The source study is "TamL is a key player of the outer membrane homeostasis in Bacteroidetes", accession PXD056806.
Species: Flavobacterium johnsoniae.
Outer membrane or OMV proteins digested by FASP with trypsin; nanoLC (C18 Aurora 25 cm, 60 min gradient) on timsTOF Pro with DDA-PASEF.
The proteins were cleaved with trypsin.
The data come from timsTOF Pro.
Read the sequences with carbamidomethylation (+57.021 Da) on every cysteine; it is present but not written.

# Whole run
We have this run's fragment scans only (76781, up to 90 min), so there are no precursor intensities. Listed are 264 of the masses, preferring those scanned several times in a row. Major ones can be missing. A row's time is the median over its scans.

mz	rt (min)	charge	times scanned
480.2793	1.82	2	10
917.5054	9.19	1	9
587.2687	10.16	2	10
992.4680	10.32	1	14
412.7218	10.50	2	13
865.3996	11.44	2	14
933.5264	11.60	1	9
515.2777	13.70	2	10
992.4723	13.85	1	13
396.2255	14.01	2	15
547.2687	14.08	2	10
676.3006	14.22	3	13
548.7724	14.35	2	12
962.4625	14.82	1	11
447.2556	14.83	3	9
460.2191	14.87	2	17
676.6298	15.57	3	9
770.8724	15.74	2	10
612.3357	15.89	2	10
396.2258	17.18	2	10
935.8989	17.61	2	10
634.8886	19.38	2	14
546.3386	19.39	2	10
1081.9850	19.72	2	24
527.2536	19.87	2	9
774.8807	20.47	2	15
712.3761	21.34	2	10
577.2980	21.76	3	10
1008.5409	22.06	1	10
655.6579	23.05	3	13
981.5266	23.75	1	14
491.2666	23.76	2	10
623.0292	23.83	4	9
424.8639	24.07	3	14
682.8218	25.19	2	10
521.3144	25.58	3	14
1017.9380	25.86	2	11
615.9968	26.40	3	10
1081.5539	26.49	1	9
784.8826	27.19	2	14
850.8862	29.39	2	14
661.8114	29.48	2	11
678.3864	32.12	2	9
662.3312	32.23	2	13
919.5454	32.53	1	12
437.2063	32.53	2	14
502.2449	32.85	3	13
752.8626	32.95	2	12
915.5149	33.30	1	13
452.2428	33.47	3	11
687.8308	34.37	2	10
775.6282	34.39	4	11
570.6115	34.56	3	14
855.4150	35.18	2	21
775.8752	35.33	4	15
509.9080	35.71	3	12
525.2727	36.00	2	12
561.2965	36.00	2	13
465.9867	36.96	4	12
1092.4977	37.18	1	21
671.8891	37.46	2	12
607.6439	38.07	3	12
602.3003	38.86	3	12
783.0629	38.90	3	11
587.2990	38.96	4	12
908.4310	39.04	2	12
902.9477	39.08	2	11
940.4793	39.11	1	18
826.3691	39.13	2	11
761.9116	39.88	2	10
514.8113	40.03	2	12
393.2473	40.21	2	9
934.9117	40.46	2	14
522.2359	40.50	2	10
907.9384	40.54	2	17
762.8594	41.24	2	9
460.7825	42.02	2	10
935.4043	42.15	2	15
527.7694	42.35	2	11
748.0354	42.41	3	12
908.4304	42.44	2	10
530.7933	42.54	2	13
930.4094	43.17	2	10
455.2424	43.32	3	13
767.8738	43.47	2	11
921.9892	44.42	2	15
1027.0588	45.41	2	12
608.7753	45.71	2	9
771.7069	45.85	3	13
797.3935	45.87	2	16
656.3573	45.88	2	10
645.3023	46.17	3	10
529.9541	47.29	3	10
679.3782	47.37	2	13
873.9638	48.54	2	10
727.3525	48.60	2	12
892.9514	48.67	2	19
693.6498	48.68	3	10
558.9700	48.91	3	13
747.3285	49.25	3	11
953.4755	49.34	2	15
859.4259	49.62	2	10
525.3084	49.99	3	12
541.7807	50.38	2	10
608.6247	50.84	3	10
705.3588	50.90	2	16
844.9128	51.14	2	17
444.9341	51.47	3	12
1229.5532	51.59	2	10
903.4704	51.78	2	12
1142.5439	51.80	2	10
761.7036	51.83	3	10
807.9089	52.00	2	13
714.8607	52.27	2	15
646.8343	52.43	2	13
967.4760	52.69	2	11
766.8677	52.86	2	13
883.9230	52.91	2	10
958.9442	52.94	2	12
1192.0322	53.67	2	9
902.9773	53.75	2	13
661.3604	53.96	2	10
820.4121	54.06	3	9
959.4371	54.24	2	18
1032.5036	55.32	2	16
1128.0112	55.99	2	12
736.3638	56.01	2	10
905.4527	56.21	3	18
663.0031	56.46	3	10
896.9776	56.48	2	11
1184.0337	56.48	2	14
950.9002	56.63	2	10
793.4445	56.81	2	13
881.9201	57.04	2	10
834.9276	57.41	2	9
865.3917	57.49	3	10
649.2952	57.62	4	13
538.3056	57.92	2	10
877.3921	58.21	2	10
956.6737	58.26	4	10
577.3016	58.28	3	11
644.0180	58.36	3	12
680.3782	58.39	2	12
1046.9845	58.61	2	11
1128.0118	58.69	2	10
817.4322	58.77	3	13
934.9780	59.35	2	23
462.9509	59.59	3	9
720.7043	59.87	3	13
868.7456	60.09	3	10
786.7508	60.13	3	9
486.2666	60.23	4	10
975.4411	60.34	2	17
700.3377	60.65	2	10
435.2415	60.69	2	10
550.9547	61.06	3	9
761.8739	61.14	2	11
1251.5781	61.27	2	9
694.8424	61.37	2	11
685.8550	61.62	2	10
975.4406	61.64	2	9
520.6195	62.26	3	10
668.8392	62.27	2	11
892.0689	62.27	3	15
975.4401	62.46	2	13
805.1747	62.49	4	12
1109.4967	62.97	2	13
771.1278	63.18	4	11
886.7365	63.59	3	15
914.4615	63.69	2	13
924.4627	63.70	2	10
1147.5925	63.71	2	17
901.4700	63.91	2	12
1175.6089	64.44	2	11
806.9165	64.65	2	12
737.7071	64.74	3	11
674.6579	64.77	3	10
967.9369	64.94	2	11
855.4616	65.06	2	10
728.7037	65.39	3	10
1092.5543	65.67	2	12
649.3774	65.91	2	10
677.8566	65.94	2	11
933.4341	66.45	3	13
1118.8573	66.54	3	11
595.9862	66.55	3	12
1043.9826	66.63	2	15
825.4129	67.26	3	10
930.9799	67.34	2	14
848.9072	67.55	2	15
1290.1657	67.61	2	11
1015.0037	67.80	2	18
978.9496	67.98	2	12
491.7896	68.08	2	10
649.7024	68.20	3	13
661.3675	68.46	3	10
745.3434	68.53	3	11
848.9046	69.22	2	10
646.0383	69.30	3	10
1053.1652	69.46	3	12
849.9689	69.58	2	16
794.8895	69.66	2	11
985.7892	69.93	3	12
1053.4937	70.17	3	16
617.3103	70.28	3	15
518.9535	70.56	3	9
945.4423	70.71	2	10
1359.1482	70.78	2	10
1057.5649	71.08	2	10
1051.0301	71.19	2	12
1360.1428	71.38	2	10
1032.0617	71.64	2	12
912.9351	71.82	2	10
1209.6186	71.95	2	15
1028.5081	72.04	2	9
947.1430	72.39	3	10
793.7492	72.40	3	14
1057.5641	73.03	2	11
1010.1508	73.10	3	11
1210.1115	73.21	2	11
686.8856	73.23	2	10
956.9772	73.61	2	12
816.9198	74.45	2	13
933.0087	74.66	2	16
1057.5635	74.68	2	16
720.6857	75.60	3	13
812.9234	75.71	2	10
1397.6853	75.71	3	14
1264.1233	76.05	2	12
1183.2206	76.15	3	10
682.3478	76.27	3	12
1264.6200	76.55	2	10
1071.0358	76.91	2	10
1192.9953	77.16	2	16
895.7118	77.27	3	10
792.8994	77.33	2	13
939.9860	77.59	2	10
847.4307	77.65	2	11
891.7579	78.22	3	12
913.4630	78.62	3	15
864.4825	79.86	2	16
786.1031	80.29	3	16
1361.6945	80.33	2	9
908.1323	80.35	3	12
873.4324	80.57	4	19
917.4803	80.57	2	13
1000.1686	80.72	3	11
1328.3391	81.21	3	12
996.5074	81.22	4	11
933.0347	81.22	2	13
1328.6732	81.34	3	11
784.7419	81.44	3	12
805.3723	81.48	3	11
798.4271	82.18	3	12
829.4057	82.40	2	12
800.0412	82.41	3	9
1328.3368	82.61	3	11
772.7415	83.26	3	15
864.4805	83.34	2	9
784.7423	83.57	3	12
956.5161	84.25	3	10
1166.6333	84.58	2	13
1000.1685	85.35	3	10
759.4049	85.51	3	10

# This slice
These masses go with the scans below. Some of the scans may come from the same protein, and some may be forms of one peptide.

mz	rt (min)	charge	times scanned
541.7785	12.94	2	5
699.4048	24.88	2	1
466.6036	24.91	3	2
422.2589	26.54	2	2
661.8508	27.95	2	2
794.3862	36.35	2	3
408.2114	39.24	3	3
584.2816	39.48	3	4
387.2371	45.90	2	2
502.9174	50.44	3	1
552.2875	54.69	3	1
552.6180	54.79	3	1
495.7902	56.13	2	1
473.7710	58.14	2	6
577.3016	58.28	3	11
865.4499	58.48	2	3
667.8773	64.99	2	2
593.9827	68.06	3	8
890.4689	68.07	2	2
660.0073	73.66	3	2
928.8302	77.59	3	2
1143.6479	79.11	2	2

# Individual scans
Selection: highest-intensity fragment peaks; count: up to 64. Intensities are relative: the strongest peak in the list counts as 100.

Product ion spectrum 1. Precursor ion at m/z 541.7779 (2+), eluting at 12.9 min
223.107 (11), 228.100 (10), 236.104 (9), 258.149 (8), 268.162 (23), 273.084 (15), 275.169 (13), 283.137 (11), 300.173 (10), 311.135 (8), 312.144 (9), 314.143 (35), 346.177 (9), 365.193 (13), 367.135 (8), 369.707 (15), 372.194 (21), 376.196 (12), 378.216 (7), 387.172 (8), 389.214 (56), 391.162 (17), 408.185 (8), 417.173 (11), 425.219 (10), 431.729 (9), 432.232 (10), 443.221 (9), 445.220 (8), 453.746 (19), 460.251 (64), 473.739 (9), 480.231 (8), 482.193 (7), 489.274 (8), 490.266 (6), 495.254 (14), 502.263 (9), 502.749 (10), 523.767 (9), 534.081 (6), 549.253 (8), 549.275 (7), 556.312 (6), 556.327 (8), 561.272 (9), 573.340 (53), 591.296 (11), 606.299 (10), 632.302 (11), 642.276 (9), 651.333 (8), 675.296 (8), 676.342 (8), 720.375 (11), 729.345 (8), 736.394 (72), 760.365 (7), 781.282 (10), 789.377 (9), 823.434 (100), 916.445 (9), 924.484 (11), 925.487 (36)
What each peak is:
258.149	y2-17
275.169	y2
314.143	internal-ANQ
372.194	y3-17
389.214	y3
443.221	y4-17
453.746	y8-18(2+)
460.251	y4
556.312	y5-17
573.340	y5
676.342	b7-18
736.394	y6
823.434	y7
924.484	y8
Candidate: GTTSYIANQK 99%
Protein: TonB-dependent receptor, plug (Fjoh_0928, A5FLE9)

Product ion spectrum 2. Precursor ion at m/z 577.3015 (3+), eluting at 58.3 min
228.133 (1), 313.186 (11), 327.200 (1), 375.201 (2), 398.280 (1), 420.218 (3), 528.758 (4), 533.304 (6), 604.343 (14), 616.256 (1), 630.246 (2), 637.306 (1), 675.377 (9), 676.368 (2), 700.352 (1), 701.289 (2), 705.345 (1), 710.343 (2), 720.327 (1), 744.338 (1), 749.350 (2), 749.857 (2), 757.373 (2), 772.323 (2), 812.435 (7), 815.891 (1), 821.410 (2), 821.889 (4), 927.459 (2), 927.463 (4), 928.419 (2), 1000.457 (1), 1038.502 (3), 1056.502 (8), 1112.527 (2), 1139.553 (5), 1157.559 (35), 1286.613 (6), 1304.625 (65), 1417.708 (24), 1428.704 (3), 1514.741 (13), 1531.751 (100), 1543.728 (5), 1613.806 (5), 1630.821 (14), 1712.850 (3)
What each peak is:
228.133	internal-NL
313.186	b3
327.200	internal-VNL
375.201	internal-NLF
420.218	y4
528.758	y10(2+)
533.304	y5
604.343	y6
675.377	y7
700.352	y13-18(2+)
757.373	y14-18(2+)
812.435	y8
927.463	y9
1038.502	b9-17
1056.502	y10
1139.553	y11-18
1157.559	y11
1286.613	y12-18
1304.625	y12
1417.708	y13
1514.741	y14-17
1531.751	y14
1613.806	y15-17
1630.821	y15
Candidate: VVNLFTEDHAALTGSR 99%
Protein: TonB-dependent receptor, plug (Fjoh_0928, A5FLE9)

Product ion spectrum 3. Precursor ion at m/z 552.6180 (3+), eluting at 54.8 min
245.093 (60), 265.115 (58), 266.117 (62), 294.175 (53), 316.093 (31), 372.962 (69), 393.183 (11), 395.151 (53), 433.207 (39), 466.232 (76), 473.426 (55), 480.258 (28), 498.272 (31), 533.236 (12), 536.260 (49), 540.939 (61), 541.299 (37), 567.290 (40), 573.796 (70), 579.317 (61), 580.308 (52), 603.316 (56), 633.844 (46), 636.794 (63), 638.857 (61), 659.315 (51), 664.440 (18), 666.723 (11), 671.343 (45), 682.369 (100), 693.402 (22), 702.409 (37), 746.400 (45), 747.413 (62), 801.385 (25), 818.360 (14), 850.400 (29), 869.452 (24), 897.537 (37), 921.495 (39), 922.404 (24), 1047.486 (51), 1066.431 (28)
What each peak is:
433.207	internal-IGDF
466.232	y4
573.796	y10-17(2+)
579.317	y5
638.857	y11(2+)
682.369	y12(2+)
850.400	b7
Candidate: YESLNKN[+0.9840]NIIGDFK 45%; alternatively YESLN[+0.9840]KNNIIGDFK 35%
Protein: Probable potassium transport system protein Kup (kup, A5FAI5), if the peptide is right

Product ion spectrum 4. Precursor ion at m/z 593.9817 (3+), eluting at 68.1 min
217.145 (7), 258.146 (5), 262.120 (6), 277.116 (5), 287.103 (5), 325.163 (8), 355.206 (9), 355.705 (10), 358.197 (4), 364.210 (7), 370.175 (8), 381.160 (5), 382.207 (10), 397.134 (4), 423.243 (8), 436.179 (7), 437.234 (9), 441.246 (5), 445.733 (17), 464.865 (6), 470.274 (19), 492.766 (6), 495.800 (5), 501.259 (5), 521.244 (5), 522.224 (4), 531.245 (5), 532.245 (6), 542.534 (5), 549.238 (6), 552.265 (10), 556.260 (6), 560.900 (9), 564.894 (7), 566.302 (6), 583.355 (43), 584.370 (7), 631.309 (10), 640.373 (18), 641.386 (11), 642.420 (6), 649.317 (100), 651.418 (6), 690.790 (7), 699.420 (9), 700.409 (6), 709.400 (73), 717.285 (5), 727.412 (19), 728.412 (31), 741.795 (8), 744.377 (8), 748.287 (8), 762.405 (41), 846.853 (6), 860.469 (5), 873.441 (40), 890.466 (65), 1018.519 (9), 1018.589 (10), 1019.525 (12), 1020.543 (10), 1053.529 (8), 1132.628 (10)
What each peak is:
258.146	y2-18
277.116	internal-FE
325.163	y5(2+)
355.206	b7-18(2+)
364.210	b7(2+)
436.179	internal-GSYQ
437.234	b8-17(2+)
445.733	b8(2+)
470.274	b4
501.259	b9-17(2+)
552.265	y4
566.302	b10(2+)
583.355	b5
631.309	y5-18
640.373	b6
649.317	y5
709.400	b7-18
727.412	b7
744.377	b13-17(2+)
762.405	y6
873.441	b8-17
890.466	b8
1018.519	b9
1053.529	y8
Candidate: RAELIGSYQLPFEEK 99%
Protein: TonB-dependent receptor, plug (Fjoh_0928, A5FLE9)

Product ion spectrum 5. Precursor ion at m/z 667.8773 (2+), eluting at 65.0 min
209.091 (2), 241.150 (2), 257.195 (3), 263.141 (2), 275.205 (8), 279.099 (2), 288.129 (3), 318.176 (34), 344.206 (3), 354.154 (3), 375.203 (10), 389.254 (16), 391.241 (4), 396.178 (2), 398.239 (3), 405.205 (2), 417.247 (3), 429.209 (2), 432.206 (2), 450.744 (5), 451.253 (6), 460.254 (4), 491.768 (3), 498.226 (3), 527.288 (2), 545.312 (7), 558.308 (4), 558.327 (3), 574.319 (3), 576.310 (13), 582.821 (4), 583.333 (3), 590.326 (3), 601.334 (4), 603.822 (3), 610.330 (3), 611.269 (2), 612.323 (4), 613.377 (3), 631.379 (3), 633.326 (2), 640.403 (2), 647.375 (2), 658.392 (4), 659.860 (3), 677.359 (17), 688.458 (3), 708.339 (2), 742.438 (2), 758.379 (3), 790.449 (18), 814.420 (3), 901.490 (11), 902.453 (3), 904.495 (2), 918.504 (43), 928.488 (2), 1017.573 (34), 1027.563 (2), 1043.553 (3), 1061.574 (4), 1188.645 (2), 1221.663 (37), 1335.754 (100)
What each peak is:
257.195	y2-18
275.205	y2
318.176	b3
375.203	internal-FVQ
389.254	a4
417.247	b4
450.744	y7-18(2+)
527.288	b5-18
545.312	b5
558.308	y4-18
574.319	y9-17(2+)
576.310	y4
582.821	y9(2+)
658.392	b6
677.359	y5
790.449	y6
901.490	y7-17
918.504	y7
928.488	b8-17
1017.573	y8
1188.645	b10
1221.663	y10
Candidate: IGFVQLTWDKK 99%
Protein: TonB-dependent receptor, plug (Fjoh_0928, A5FLE9)

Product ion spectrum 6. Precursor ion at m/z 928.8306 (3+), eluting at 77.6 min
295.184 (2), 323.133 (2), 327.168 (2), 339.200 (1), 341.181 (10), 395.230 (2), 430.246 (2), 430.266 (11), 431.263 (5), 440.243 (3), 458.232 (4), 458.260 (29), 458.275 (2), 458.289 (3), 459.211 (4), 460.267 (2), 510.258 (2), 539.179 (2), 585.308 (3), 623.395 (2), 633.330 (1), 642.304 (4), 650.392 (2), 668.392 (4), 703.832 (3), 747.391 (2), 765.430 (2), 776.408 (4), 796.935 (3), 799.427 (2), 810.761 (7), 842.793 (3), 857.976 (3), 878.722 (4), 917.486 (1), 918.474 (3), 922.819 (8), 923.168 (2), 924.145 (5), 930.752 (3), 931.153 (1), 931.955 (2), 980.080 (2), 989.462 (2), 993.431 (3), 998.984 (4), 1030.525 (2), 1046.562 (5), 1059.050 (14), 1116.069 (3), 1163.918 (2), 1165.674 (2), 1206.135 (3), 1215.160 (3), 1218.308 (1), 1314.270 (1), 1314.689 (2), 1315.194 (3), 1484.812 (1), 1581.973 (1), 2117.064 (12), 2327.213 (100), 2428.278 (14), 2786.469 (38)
What each peak is:
339.200	b4-18
430.266	a5
440.243	b5-18
458.260	b5
650.392	b7-18
668.392	b7
747.391	y7
917.486	y9
922.819	p-18(3+)
923.168	p-17(3+)
1059.050	y19(2+)
1206.135	y22-17(2+)
1314.689	y24(2+)
1315.194	y24(2+) M+1
2117.064	y19
2327.213	y21
2428.278	y22
Candidate: GVSLTPLPETEKPNYIQGLIDDAVSK 60%
Protein: Aldehyde dehydrogenase (Fjoh_4869, A5FA99), if the peptide is right

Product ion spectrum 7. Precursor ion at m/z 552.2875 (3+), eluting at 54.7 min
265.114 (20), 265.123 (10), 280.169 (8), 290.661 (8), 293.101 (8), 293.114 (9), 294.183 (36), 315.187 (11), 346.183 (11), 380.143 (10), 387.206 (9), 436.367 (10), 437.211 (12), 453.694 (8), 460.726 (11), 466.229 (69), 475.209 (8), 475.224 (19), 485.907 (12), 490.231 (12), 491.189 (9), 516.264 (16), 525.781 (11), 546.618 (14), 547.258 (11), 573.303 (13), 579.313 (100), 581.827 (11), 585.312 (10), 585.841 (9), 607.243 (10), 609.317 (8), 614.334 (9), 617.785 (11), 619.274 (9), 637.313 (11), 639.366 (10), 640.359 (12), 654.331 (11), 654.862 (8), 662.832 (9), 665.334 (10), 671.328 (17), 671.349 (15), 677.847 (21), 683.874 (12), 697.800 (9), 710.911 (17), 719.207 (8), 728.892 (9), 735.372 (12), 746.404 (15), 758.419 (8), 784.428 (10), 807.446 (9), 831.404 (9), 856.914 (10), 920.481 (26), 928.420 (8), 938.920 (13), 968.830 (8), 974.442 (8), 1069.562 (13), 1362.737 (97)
What each peak is:
265.114	a2
293.114	b2
294.183	y2
380.143	b3
466.229	y4
475.224	b4-18
546.618	p-17(3+)
573.303	y10-17(2+)
579.313	y5
735.372	b6
746.404	y13(2+)
831.404	b7-18
920.481	y8
1362.737	y12
Candidate: YESLNKNNIIGDFK 99%
Protein: Probable potassium transport system protein Kup (kup, A5FAI5)

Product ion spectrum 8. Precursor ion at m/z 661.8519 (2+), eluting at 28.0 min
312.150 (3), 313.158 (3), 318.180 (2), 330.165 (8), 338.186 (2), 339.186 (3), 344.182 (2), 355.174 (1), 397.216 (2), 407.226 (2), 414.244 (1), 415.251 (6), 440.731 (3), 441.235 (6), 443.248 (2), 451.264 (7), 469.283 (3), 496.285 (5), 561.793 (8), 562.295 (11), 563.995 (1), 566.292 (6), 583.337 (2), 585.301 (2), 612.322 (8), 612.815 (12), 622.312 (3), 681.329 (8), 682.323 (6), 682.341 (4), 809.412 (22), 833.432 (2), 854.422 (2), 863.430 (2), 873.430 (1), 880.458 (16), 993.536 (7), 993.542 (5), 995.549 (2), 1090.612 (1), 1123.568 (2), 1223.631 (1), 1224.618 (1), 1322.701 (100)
What each peak is:
312.150	b3-18
330.165	b3
338.186	y2
344.182	internal-TEI
440.731	y7(2+)
443.248	b4
451.264	y3
496.285	b5-18
561.793	y9(2+)
562.295	y9(2+) M+1
566.292	y4
612.322	y10(2+)
681.329	y5
809.412	y6
854.422	b8-18
863.430	y7-17
880.458	y7
993.536	y8
1223.631	y10
1322.701	p
Candidate: VTEIAKDDIYR 99%
Protein: Probable potassium transport system protein Kup (kup, A5FAI5)

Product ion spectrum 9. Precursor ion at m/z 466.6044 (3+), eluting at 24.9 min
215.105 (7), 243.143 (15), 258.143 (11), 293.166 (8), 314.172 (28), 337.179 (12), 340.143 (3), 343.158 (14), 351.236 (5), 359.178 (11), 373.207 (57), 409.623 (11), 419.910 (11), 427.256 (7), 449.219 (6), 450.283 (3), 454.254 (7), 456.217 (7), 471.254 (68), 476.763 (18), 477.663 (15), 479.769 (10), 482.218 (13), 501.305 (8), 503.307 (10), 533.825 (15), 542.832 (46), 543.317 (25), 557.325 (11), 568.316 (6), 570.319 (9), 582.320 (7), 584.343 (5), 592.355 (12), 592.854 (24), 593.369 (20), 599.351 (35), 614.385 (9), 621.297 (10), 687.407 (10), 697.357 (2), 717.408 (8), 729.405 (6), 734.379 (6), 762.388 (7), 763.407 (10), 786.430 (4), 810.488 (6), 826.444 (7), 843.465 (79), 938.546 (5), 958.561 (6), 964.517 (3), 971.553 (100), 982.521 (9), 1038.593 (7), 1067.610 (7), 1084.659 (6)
What each peak is:
215.105	b2
243.143	internal-KN
258.143	y2-18
314.172	b3
373.207	y3
427.256	b4
471.254	internal-IKND
501.305	y4
533.825	y9-18(2+)
542.832	y9(2+)
592.355	y10(2+)
614.385	y5
729.405	y6
826.444	y7-17
843.465	y7
971.553	y8
1067.610	y9-17
Candidate: DVVIKNDLKPEK 99%
Protein: TonB-dependent receptor, plug (Fjoh_0928, A5FLE9)

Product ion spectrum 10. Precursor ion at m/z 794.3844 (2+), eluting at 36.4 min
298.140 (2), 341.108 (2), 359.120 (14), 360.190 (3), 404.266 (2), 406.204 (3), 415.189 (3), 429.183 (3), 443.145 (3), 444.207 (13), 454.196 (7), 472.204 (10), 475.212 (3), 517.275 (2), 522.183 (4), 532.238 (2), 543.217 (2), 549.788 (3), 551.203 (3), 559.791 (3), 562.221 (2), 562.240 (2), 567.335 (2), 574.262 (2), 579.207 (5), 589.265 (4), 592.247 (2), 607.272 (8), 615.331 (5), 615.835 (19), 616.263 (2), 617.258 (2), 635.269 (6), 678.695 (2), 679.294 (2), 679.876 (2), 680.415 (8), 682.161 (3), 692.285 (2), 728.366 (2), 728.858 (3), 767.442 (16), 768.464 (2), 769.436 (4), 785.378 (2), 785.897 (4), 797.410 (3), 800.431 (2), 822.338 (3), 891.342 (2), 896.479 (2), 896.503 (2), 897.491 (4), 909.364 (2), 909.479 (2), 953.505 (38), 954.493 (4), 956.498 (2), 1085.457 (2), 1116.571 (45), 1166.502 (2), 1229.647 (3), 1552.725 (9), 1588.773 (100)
What each peak is:
341.108	b4-18
359.120	b4
404.266	y3
444.207	a5
454.196	b5-18
472.204	b5
549.788	y9-18(2+)
607.272	a6
615.331	y10(2+)
617.258	b6-18
635.269	b6
680.415	y5
692.285	b7
728.366	y12-18(2+)
728.858	y12-17(2+)
767.442	y6
785.378	p-18(2+)
896.479	y7
953.505	y8
1116.571	y9
1166.502	b11-18
1229.647	y10
Candidate: GGDEIYGESIYTKR 99%
Protein: TonB-dependent receptor, plug (Fjoh_0928, A5FLE9)

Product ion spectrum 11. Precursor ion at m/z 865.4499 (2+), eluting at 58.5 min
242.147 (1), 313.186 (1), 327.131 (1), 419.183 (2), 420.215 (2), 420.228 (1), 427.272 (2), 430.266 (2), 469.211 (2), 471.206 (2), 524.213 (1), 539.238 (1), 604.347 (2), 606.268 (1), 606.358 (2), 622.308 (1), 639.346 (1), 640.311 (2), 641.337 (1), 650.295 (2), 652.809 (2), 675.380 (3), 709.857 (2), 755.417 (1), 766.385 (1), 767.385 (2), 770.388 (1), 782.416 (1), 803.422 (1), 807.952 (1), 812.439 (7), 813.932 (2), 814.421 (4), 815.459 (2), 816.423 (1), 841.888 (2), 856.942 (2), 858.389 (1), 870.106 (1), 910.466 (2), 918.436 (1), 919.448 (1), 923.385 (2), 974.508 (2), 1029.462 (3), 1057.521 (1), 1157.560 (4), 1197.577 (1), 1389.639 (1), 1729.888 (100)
Same neutral mass as scan 2, in a different charge state and at about the same time. Shared peaks include that scan's b3, y4, y6, y7, y8 and y11.
What each peak is:
313.186	b3
420.215	y4
604.347	y6
652.809	y12(2+)
675.380	y7
766.385	y14(2+)
803.422	b7
812.439	y8
856.942	p-17(2+)
1157.560	y11
1197.577	b11
1729.888	p
Candidate: VVNLFTEDHAALTGSR 90%
Protein: TonB-dependent receptor, plug (Fjoh_0928, A5FLE9)

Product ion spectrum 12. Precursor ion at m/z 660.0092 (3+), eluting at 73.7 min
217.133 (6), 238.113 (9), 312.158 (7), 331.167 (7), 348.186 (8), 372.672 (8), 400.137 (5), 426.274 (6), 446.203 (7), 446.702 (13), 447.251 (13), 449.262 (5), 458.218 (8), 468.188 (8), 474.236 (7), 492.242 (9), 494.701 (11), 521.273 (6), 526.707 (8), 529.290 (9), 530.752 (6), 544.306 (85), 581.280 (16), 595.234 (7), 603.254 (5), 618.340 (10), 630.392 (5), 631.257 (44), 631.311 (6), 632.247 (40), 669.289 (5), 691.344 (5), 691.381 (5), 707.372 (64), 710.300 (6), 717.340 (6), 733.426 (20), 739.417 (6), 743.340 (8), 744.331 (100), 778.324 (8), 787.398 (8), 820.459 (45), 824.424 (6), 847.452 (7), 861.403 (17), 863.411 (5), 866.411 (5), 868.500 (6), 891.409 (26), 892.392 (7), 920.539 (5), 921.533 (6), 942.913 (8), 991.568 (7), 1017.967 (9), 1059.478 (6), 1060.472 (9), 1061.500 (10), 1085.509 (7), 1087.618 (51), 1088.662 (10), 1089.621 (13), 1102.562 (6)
What each peak is:
331.167	y3-17
348.186	y3
372.672	b6(2+)
446.203	b7(2+)
447.251	y4
468.188	b4
474.236	internal-YPVN
521.273	internal-YIFP
544.306	y5
603.254	a5
631.257	b5
707.372	y6
744.331	b6
820.459	y7
891.409	b7
1059.478	b9
1087.618	y10
Candidate: HSENYIFPAVLYPVNSK 99%
Protein: Aldehyde dehydrogenase (Fjoh_4869, A5FA99)

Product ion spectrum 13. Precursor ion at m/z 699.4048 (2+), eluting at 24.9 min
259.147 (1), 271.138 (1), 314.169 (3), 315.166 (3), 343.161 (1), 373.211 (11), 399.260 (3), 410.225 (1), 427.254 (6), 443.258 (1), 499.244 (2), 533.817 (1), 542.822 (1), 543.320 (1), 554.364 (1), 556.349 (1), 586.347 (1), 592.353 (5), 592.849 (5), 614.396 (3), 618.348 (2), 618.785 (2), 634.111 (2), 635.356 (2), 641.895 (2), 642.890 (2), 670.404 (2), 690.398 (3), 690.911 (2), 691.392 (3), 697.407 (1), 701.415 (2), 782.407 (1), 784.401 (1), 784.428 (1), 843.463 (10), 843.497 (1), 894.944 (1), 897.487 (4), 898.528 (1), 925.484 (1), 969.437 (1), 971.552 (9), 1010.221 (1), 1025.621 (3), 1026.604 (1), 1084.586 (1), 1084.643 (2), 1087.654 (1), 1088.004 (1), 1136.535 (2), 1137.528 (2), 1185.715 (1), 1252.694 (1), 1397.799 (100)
Same neutral mass as scan 9, at another charge and at about the same time. The peaks in common include that scan's b3, b4, y3, y5, y7, y8, y9(2+) and y10(2+).
What each peak is:
314.169	b3
343.161	internal-NDL
373.211	y3
399.260	a4
427.254	b4
533.817	y9-18(2+)
542.822	y9(2+)
543.320	y9(2+) M+1
592.353	y10(2+)
592.849	y10(2+) M+1
614.396	y5
641.895	y11(2+)
690.398	p-18(2+)
784.428	b7
843.463	y7
897.487	b8
971.552	y8
1084.643	y9
1397.799	p
Candidate: DVVIKNDLKPEK 99%
Protein: TonB-dependent receptor, plug (Fjoh_0928, A5FLE9)

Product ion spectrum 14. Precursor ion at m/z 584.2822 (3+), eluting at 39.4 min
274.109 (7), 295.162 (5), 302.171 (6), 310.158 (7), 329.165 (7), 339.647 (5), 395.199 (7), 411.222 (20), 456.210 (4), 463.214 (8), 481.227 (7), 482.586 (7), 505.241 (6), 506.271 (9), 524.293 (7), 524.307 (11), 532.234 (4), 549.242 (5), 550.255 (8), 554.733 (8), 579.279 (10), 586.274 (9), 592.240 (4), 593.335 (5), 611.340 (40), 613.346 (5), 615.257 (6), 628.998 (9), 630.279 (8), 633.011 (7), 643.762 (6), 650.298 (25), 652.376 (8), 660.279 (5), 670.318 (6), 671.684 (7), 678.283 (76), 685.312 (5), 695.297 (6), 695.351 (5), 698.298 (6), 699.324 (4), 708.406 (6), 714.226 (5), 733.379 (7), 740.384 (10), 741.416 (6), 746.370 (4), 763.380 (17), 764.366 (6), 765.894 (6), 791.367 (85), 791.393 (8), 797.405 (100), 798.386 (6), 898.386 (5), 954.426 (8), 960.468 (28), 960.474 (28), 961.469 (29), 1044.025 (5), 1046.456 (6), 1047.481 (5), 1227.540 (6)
What each peak is:
339.647	b6(2+)
411.222	y3
524.307	y4
549.242	b5
593.335	y5-18
611.340	y5
660.279	b6-18
678.283	b6
740.384	y6
791.367	b7
797.405	y7
954.426	b8
960.468	y8
961.469	y8 M+1
1227.540	b11
Candidate: YRGGDEIYGESIYTK 99%
Protein: TonB-dependent receptor, plug (Fjoh_0928, A5FLE9)

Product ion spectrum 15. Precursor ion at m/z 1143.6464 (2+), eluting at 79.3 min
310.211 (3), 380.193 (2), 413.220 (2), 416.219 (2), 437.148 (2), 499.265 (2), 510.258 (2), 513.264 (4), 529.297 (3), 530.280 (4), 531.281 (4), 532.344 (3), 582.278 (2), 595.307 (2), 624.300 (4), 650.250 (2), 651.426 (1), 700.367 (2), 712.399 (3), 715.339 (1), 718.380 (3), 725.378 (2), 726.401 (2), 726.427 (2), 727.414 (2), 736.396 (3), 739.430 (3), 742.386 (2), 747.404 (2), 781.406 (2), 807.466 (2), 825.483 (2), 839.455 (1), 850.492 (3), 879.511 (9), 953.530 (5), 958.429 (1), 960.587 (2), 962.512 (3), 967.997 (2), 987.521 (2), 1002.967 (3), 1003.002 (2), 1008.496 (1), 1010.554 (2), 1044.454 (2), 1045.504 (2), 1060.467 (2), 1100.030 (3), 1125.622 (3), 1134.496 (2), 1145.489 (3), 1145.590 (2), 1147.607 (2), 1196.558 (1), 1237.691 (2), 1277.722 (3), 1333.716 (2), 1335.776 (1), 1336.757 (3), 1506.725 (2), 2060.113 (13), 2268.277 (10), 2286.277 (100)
What each peak is:
310.211	b3-18
513.264	b5-17
530.280	b5
718.380	y6-18
726.401	b7
736.396	y6
807.466	b8-18
825.483	b8
953.530	b9
1010.554	b10
1237.691	b12
1333.716	b13-17
2060.113	y19
2286.277	p
Candidate: IITN[+0.9840]SPVVQGINISLLNTNFK 85%
Protein: TonB-dependent receptor, plug (Fjoh_0928, A5FLE9)

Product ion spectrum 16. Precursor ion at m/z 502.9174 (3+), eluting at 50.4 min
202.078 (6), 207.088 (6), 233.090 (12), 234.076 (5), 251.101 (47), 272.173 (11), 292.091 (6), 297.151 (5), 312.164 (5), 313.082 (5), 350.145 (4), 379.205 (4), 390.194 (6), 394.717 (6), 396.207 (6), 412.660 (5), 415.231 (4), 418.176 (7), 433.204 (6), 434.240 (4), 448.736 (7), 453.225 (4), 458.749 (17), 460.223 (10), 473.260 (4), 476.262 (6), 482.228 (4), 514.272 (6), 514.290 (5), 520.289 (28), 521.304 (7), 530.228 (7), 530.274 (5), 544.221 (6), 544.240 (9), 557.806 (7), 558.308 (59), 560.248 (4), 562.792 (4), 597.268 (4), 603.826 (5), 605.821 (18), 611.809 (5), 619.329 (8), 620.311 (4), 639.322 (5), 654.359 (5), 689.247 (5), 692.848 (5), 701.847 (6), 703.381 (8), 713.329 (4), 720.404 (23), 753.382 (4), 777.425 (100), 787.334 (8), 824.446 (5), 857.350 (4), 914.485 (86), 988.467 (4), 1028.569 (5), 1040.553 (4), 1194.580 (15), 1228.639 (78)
What each peak is:
251.101	a2
272.173	y2
448.736	y8-18(2+)
514.290	y9(2+)
520.289	y4
557.806	y10(2+)
605.821	y11-18(2+)
703.381	y6-17
720.404	y6
777.425	y7
787.334	b7
857.350	b8-17
914.485	y8
1228.639	y11
Candidate: DYNSIHGSIFTPR 99%
Protein: TonB-dependent receptor, plug (Fjoh_0928, A5FLE9)

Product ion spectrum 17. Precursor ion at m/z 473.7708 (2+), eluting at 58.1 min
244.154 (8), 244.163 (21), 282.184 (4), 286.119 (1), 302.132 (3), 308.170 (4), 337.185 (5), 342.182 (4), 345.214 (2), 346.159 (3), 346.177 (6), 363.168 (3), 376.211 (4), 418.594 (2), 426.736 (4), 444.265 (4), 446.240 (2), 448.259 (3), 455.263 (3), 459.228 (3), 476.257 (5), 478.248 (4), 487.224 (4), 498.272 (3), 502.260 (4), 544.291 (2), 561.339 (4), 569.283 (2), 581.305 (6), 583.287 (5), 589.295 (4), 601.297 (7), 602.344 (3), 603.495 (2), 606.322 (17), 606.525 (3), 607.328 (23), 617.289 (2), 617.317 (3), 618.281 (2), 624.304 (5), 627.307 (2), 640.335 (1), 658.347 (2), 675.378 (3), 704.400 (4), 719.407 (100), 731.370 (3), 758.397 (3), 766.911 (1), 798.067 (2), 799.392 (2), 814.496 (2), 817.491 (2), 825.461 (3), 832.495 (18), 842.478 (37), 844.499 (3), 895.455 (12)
What each peak is:
244.163	y2
345.214	y3
346.177	internal-FTP
363.168	internal-NFT
455.263	b4
589.295	y5-17
606.322	y5
719.407	y6
814.496	y7-18
832.495	y7
Candidate: NLLNFTPK 99%
Protein: TonB-dependent receptor, plug (Fjoh_0928, A5FLE9)

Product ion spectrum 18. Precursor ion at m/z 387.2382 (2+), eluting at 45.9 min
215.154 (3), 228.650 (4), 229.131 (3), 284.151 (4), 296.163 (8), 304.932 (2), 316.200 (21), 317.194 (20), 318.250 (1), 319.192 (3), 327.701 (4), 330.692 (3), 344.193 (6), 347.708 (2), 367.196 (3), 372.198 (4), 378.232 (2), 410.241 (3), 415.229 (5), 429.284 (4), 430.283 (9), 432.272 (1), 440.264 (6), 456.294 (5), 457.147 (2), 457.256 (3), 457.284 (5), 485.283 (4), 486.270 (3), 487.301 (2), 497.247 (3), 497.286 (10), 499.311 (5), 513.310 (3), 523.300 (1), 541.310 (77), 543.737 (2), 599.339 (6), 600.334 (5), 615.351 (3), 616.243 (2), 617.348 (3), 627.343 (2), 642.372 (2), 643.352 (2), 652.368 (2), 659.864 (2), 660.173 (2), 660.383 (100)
What each peak is:
229.131	y2-17
316.200	a3
317.194	y3
330.692	y6(2+)
344.193	b3
378.232	p-18(2+)
429.284	a4
430.283	y4
457.284	b4
513.310	y5
642.372	y6-18
643.352	y6-17
660.383	y6
Candidate: LFT[-18.0106]IAAR 85%
Protein: TonB-dependent receptor, plug (Fjoh_0928, A5FLE9)

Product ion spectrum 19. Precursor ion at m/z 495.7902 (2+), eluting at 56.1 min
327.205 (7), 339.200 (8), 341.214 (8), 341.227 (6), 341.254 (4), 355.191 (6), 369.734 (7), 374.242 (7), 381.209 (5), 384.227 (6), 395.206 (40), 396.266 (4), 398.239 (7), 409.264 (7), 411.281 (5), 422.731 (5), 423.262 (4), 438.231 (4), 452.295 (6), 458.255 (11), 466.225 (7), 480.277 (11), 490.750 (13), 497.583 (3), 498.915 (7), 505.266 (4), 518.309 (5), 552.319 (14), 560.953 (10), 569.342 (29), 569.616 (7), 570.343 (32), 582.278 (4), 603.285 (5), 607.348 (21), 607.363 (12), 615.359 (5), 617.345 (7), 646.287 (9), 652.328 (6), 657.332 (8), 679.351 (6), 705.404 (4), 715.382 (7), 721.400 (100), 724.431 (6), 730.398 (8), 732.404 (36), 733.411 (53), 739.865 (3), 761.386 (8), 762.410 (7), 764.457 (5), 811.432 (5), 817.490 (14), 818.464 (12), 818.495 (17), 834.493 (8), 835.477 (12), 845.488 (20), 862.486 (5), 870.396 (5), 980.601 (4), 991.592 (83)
What each peak is:
327.205	internal-VIN
384.227	b4
395.206	y3
480.277	b5-17
607.363	y5
721.400	y6
834.493	y7
Candidate: GVINIVYGR 98%
Protein: Aldehyde dehydrogenase (Fjoh_4869, A5FA99)
Probable co-eluting peptide: RALLDYLK, 2+, precursor 496.30. Ions: y3 423.262, b5 569.342, b6 732.404, y6 764.457, b7 845.488

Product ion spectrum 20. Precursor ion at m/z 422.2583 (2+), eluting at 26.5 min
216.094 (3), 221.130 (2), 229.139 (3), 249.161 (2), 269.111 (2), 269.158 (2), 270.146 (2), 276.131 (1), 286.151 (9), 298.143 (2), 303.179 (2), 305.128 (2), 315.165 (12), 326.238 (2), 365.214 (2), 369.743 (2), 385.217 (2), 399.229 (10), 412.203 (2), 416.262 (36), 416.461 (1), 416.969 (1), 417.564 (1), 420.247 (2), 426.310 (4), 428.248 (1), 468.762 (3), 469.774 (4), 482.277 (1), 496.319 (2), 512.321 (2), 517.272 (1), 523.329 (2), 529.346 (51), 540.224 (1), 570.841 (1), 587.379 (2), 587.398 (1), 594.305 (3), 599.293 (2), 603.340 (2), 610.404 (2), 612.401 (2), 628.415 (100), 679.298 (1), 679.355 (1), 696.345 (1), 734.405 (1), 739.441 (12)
What each peak is:
216.094	b2
286.151	y3-17
298.143	b3-17
303.179	y3
315.165	b3
399.229	y4-17
416.262	y4
428.248	b4
512.321	y5-17
523.329	b5-18
529.346	y5
628.415	y6
739.441	y7-17
Candidate: SQVLLGAR 99%
Protein: TonB-dependent receptor, plug (Fjoh_0928, A5FLE9)

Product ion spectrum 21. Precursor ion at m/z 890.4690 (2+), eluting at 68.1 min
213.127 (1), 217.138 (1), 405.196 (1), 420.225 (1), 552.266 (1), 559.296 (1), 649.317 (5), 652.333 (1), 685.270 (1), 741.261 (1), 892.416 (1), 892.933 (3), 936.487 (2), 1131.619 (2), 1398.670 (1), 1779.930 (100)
What each peak is:
405.196	y3
552.266	y4
649.317	y5
1131.619	b10
1779.930	p
Candidate: RAELIGSYQLPFEEK 60%
Protein: TonB-dependent receptor, plug (Fjoh_0928, A5FLE9), if the peptide is right

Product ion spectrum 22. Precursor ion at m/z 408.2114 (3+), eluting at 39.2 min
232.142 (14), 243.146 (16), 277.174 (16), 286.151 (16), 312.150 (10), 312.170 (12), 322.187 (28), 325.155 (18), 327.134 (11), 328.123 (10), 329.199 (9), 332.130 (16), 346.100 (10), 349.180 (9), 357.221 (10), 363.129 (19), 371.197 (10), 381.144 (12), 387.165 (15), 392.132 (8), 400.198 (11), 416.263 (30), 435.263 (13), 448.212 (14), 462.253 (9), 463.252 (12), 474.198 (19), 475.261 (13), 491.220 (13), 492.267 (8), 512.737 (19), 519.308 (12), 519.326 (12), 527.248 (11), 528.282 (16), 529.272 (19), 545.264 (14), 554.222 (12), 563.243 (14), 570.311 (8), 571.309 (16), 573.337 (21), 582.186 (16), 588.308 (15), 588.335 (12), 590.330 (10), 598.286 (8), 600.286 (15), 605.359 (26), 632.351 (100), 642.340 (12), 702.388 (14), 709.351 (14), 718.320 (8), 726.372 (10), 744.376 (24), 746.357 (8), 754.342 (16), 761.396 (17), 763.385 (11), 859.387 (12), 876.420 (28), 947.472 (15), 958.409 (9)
What each peak is:
322.187	y2
329.199	b3-18
435.263	y3
529.272	y9-18(2+)
632.351	y5
744.376	y6-17
761.396	y6
859.387	y7-17
876.420	y7
947.472	y8
Candidate: FKADENT[-18.0106]IFR 80%; alternatively FKADE[-18.0106]NTIFR 5%
Protein: TonB-dependent receptor, plug (Fjoh_0928, A5FLE9)

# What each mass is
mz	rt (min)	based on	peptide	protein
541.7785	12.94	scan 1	GTTSYIANQK	TonB-dependent receptor, plug (A5FLE9)
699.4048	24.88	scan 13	DVVIKNDLKPEK	TonB-dependent receptor, plug (A5FLE9)
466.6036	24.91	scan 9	DVVIKNDLKPEK	TonB-dependent receptor, plug (A5FLE9)
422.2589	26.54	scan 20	SQVLLGAR	TonB-dependent receptor, plug (A5FLE9)
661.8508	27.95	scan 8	VTEIAKDDIYR	kup
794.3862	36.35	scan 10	GGDEIYGESIYTKR	TonB-dependent receptor, plug (A5FLE9)
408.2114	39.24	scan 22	FKADENT[-18.0106]IFR (site uncertain)	TonB-dependent receptor, plug (A5FLE9)
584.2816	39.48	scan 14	YRGGDEIYGESIYTK	TonB-dependent receptor, plug (A5FLE9)
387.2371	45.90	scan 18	LFT[-18.0106]IAAR	TonB-dependent receptor, plug (A5FLE9)
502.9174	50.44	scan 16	DYNSIHGSIFTPR	TonB-dependent receptor, plug (A5FLE9)
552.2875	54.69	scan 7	YESLNKNNIIGDFK	kup
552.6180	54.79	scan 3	YESLNKN[+0.9840]NIIGDFK (only a guess)	kup, if the peptide is right
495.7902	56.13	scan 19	GVINIVYGR	Aldehyde dehydrogenase (A5FA99)
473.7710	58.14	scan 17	NLLNFTPK	TonB-dependent receptor, plug (A5FLE9)
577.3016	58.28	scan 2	VVNLFTEDHAALTGSR	TonB-dependent receptor, plug (A5FLE9)
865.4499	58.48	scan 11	VVNLFTEDHAALTGSR	TonB-dependent receptor, plug (A5FLE9)
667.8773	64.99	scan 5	IGFVQLTWDKK	TonB-dependent receptor, plug (A5FLE9)
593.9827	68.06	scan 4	RAELIGSYQLPFEEK	TonB-dependent receptor, plug (A5FLE9)
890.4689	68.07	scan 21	RAELIGSYQLPFEEK (uncertain)	TonB-dependent receptor, plug (A5FLE9), if the peptide is right
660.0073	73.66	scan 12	HSENYIFPAVLYPVNSK	Aldehyde dehydrogenase (A5FA99)
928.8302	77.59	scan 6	GVSLTPLPETEKPNYIQGLIDDAVSK (uncertain)	Aldehyde dehydrogenase (A5FA99), if the peptide is right
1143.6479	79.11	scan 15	IITN[+0.9840]SPVVQGINISLLNTNFK	TonB-dependent receptor, plug (A5FLE9)

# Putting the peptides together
- Scans 1, 2, 4, 5, 9, 10, 11, 13, 14, 15, 16, 17, 18, 20 and 22: 13 peptides of TonB-dependent receptor, plug (Fjoh_0928, A5FLE9). These scans cover residues 25-45, 307-313, 330-359, 376-396, 443-450, 452-464, 469-478, 487-514 and 682-689 of its 750 residues. Scan 21 may belong here too.
- Scans 7 and 8: 2 peptides of Probable potassium transport system protein Kup (kup, A5FAI5). These scans cover residues 530-540 and 576-589 of its 657 residues. Scan 3 may belong here too.
- Scans 12 and 19: 2 peptides of Aldehyde dehydrogenase (Fjoh_4869, A5FA99). These scans cover residues 219-227 and 378-394 of its 526 residues. Scan 6 may belong here too.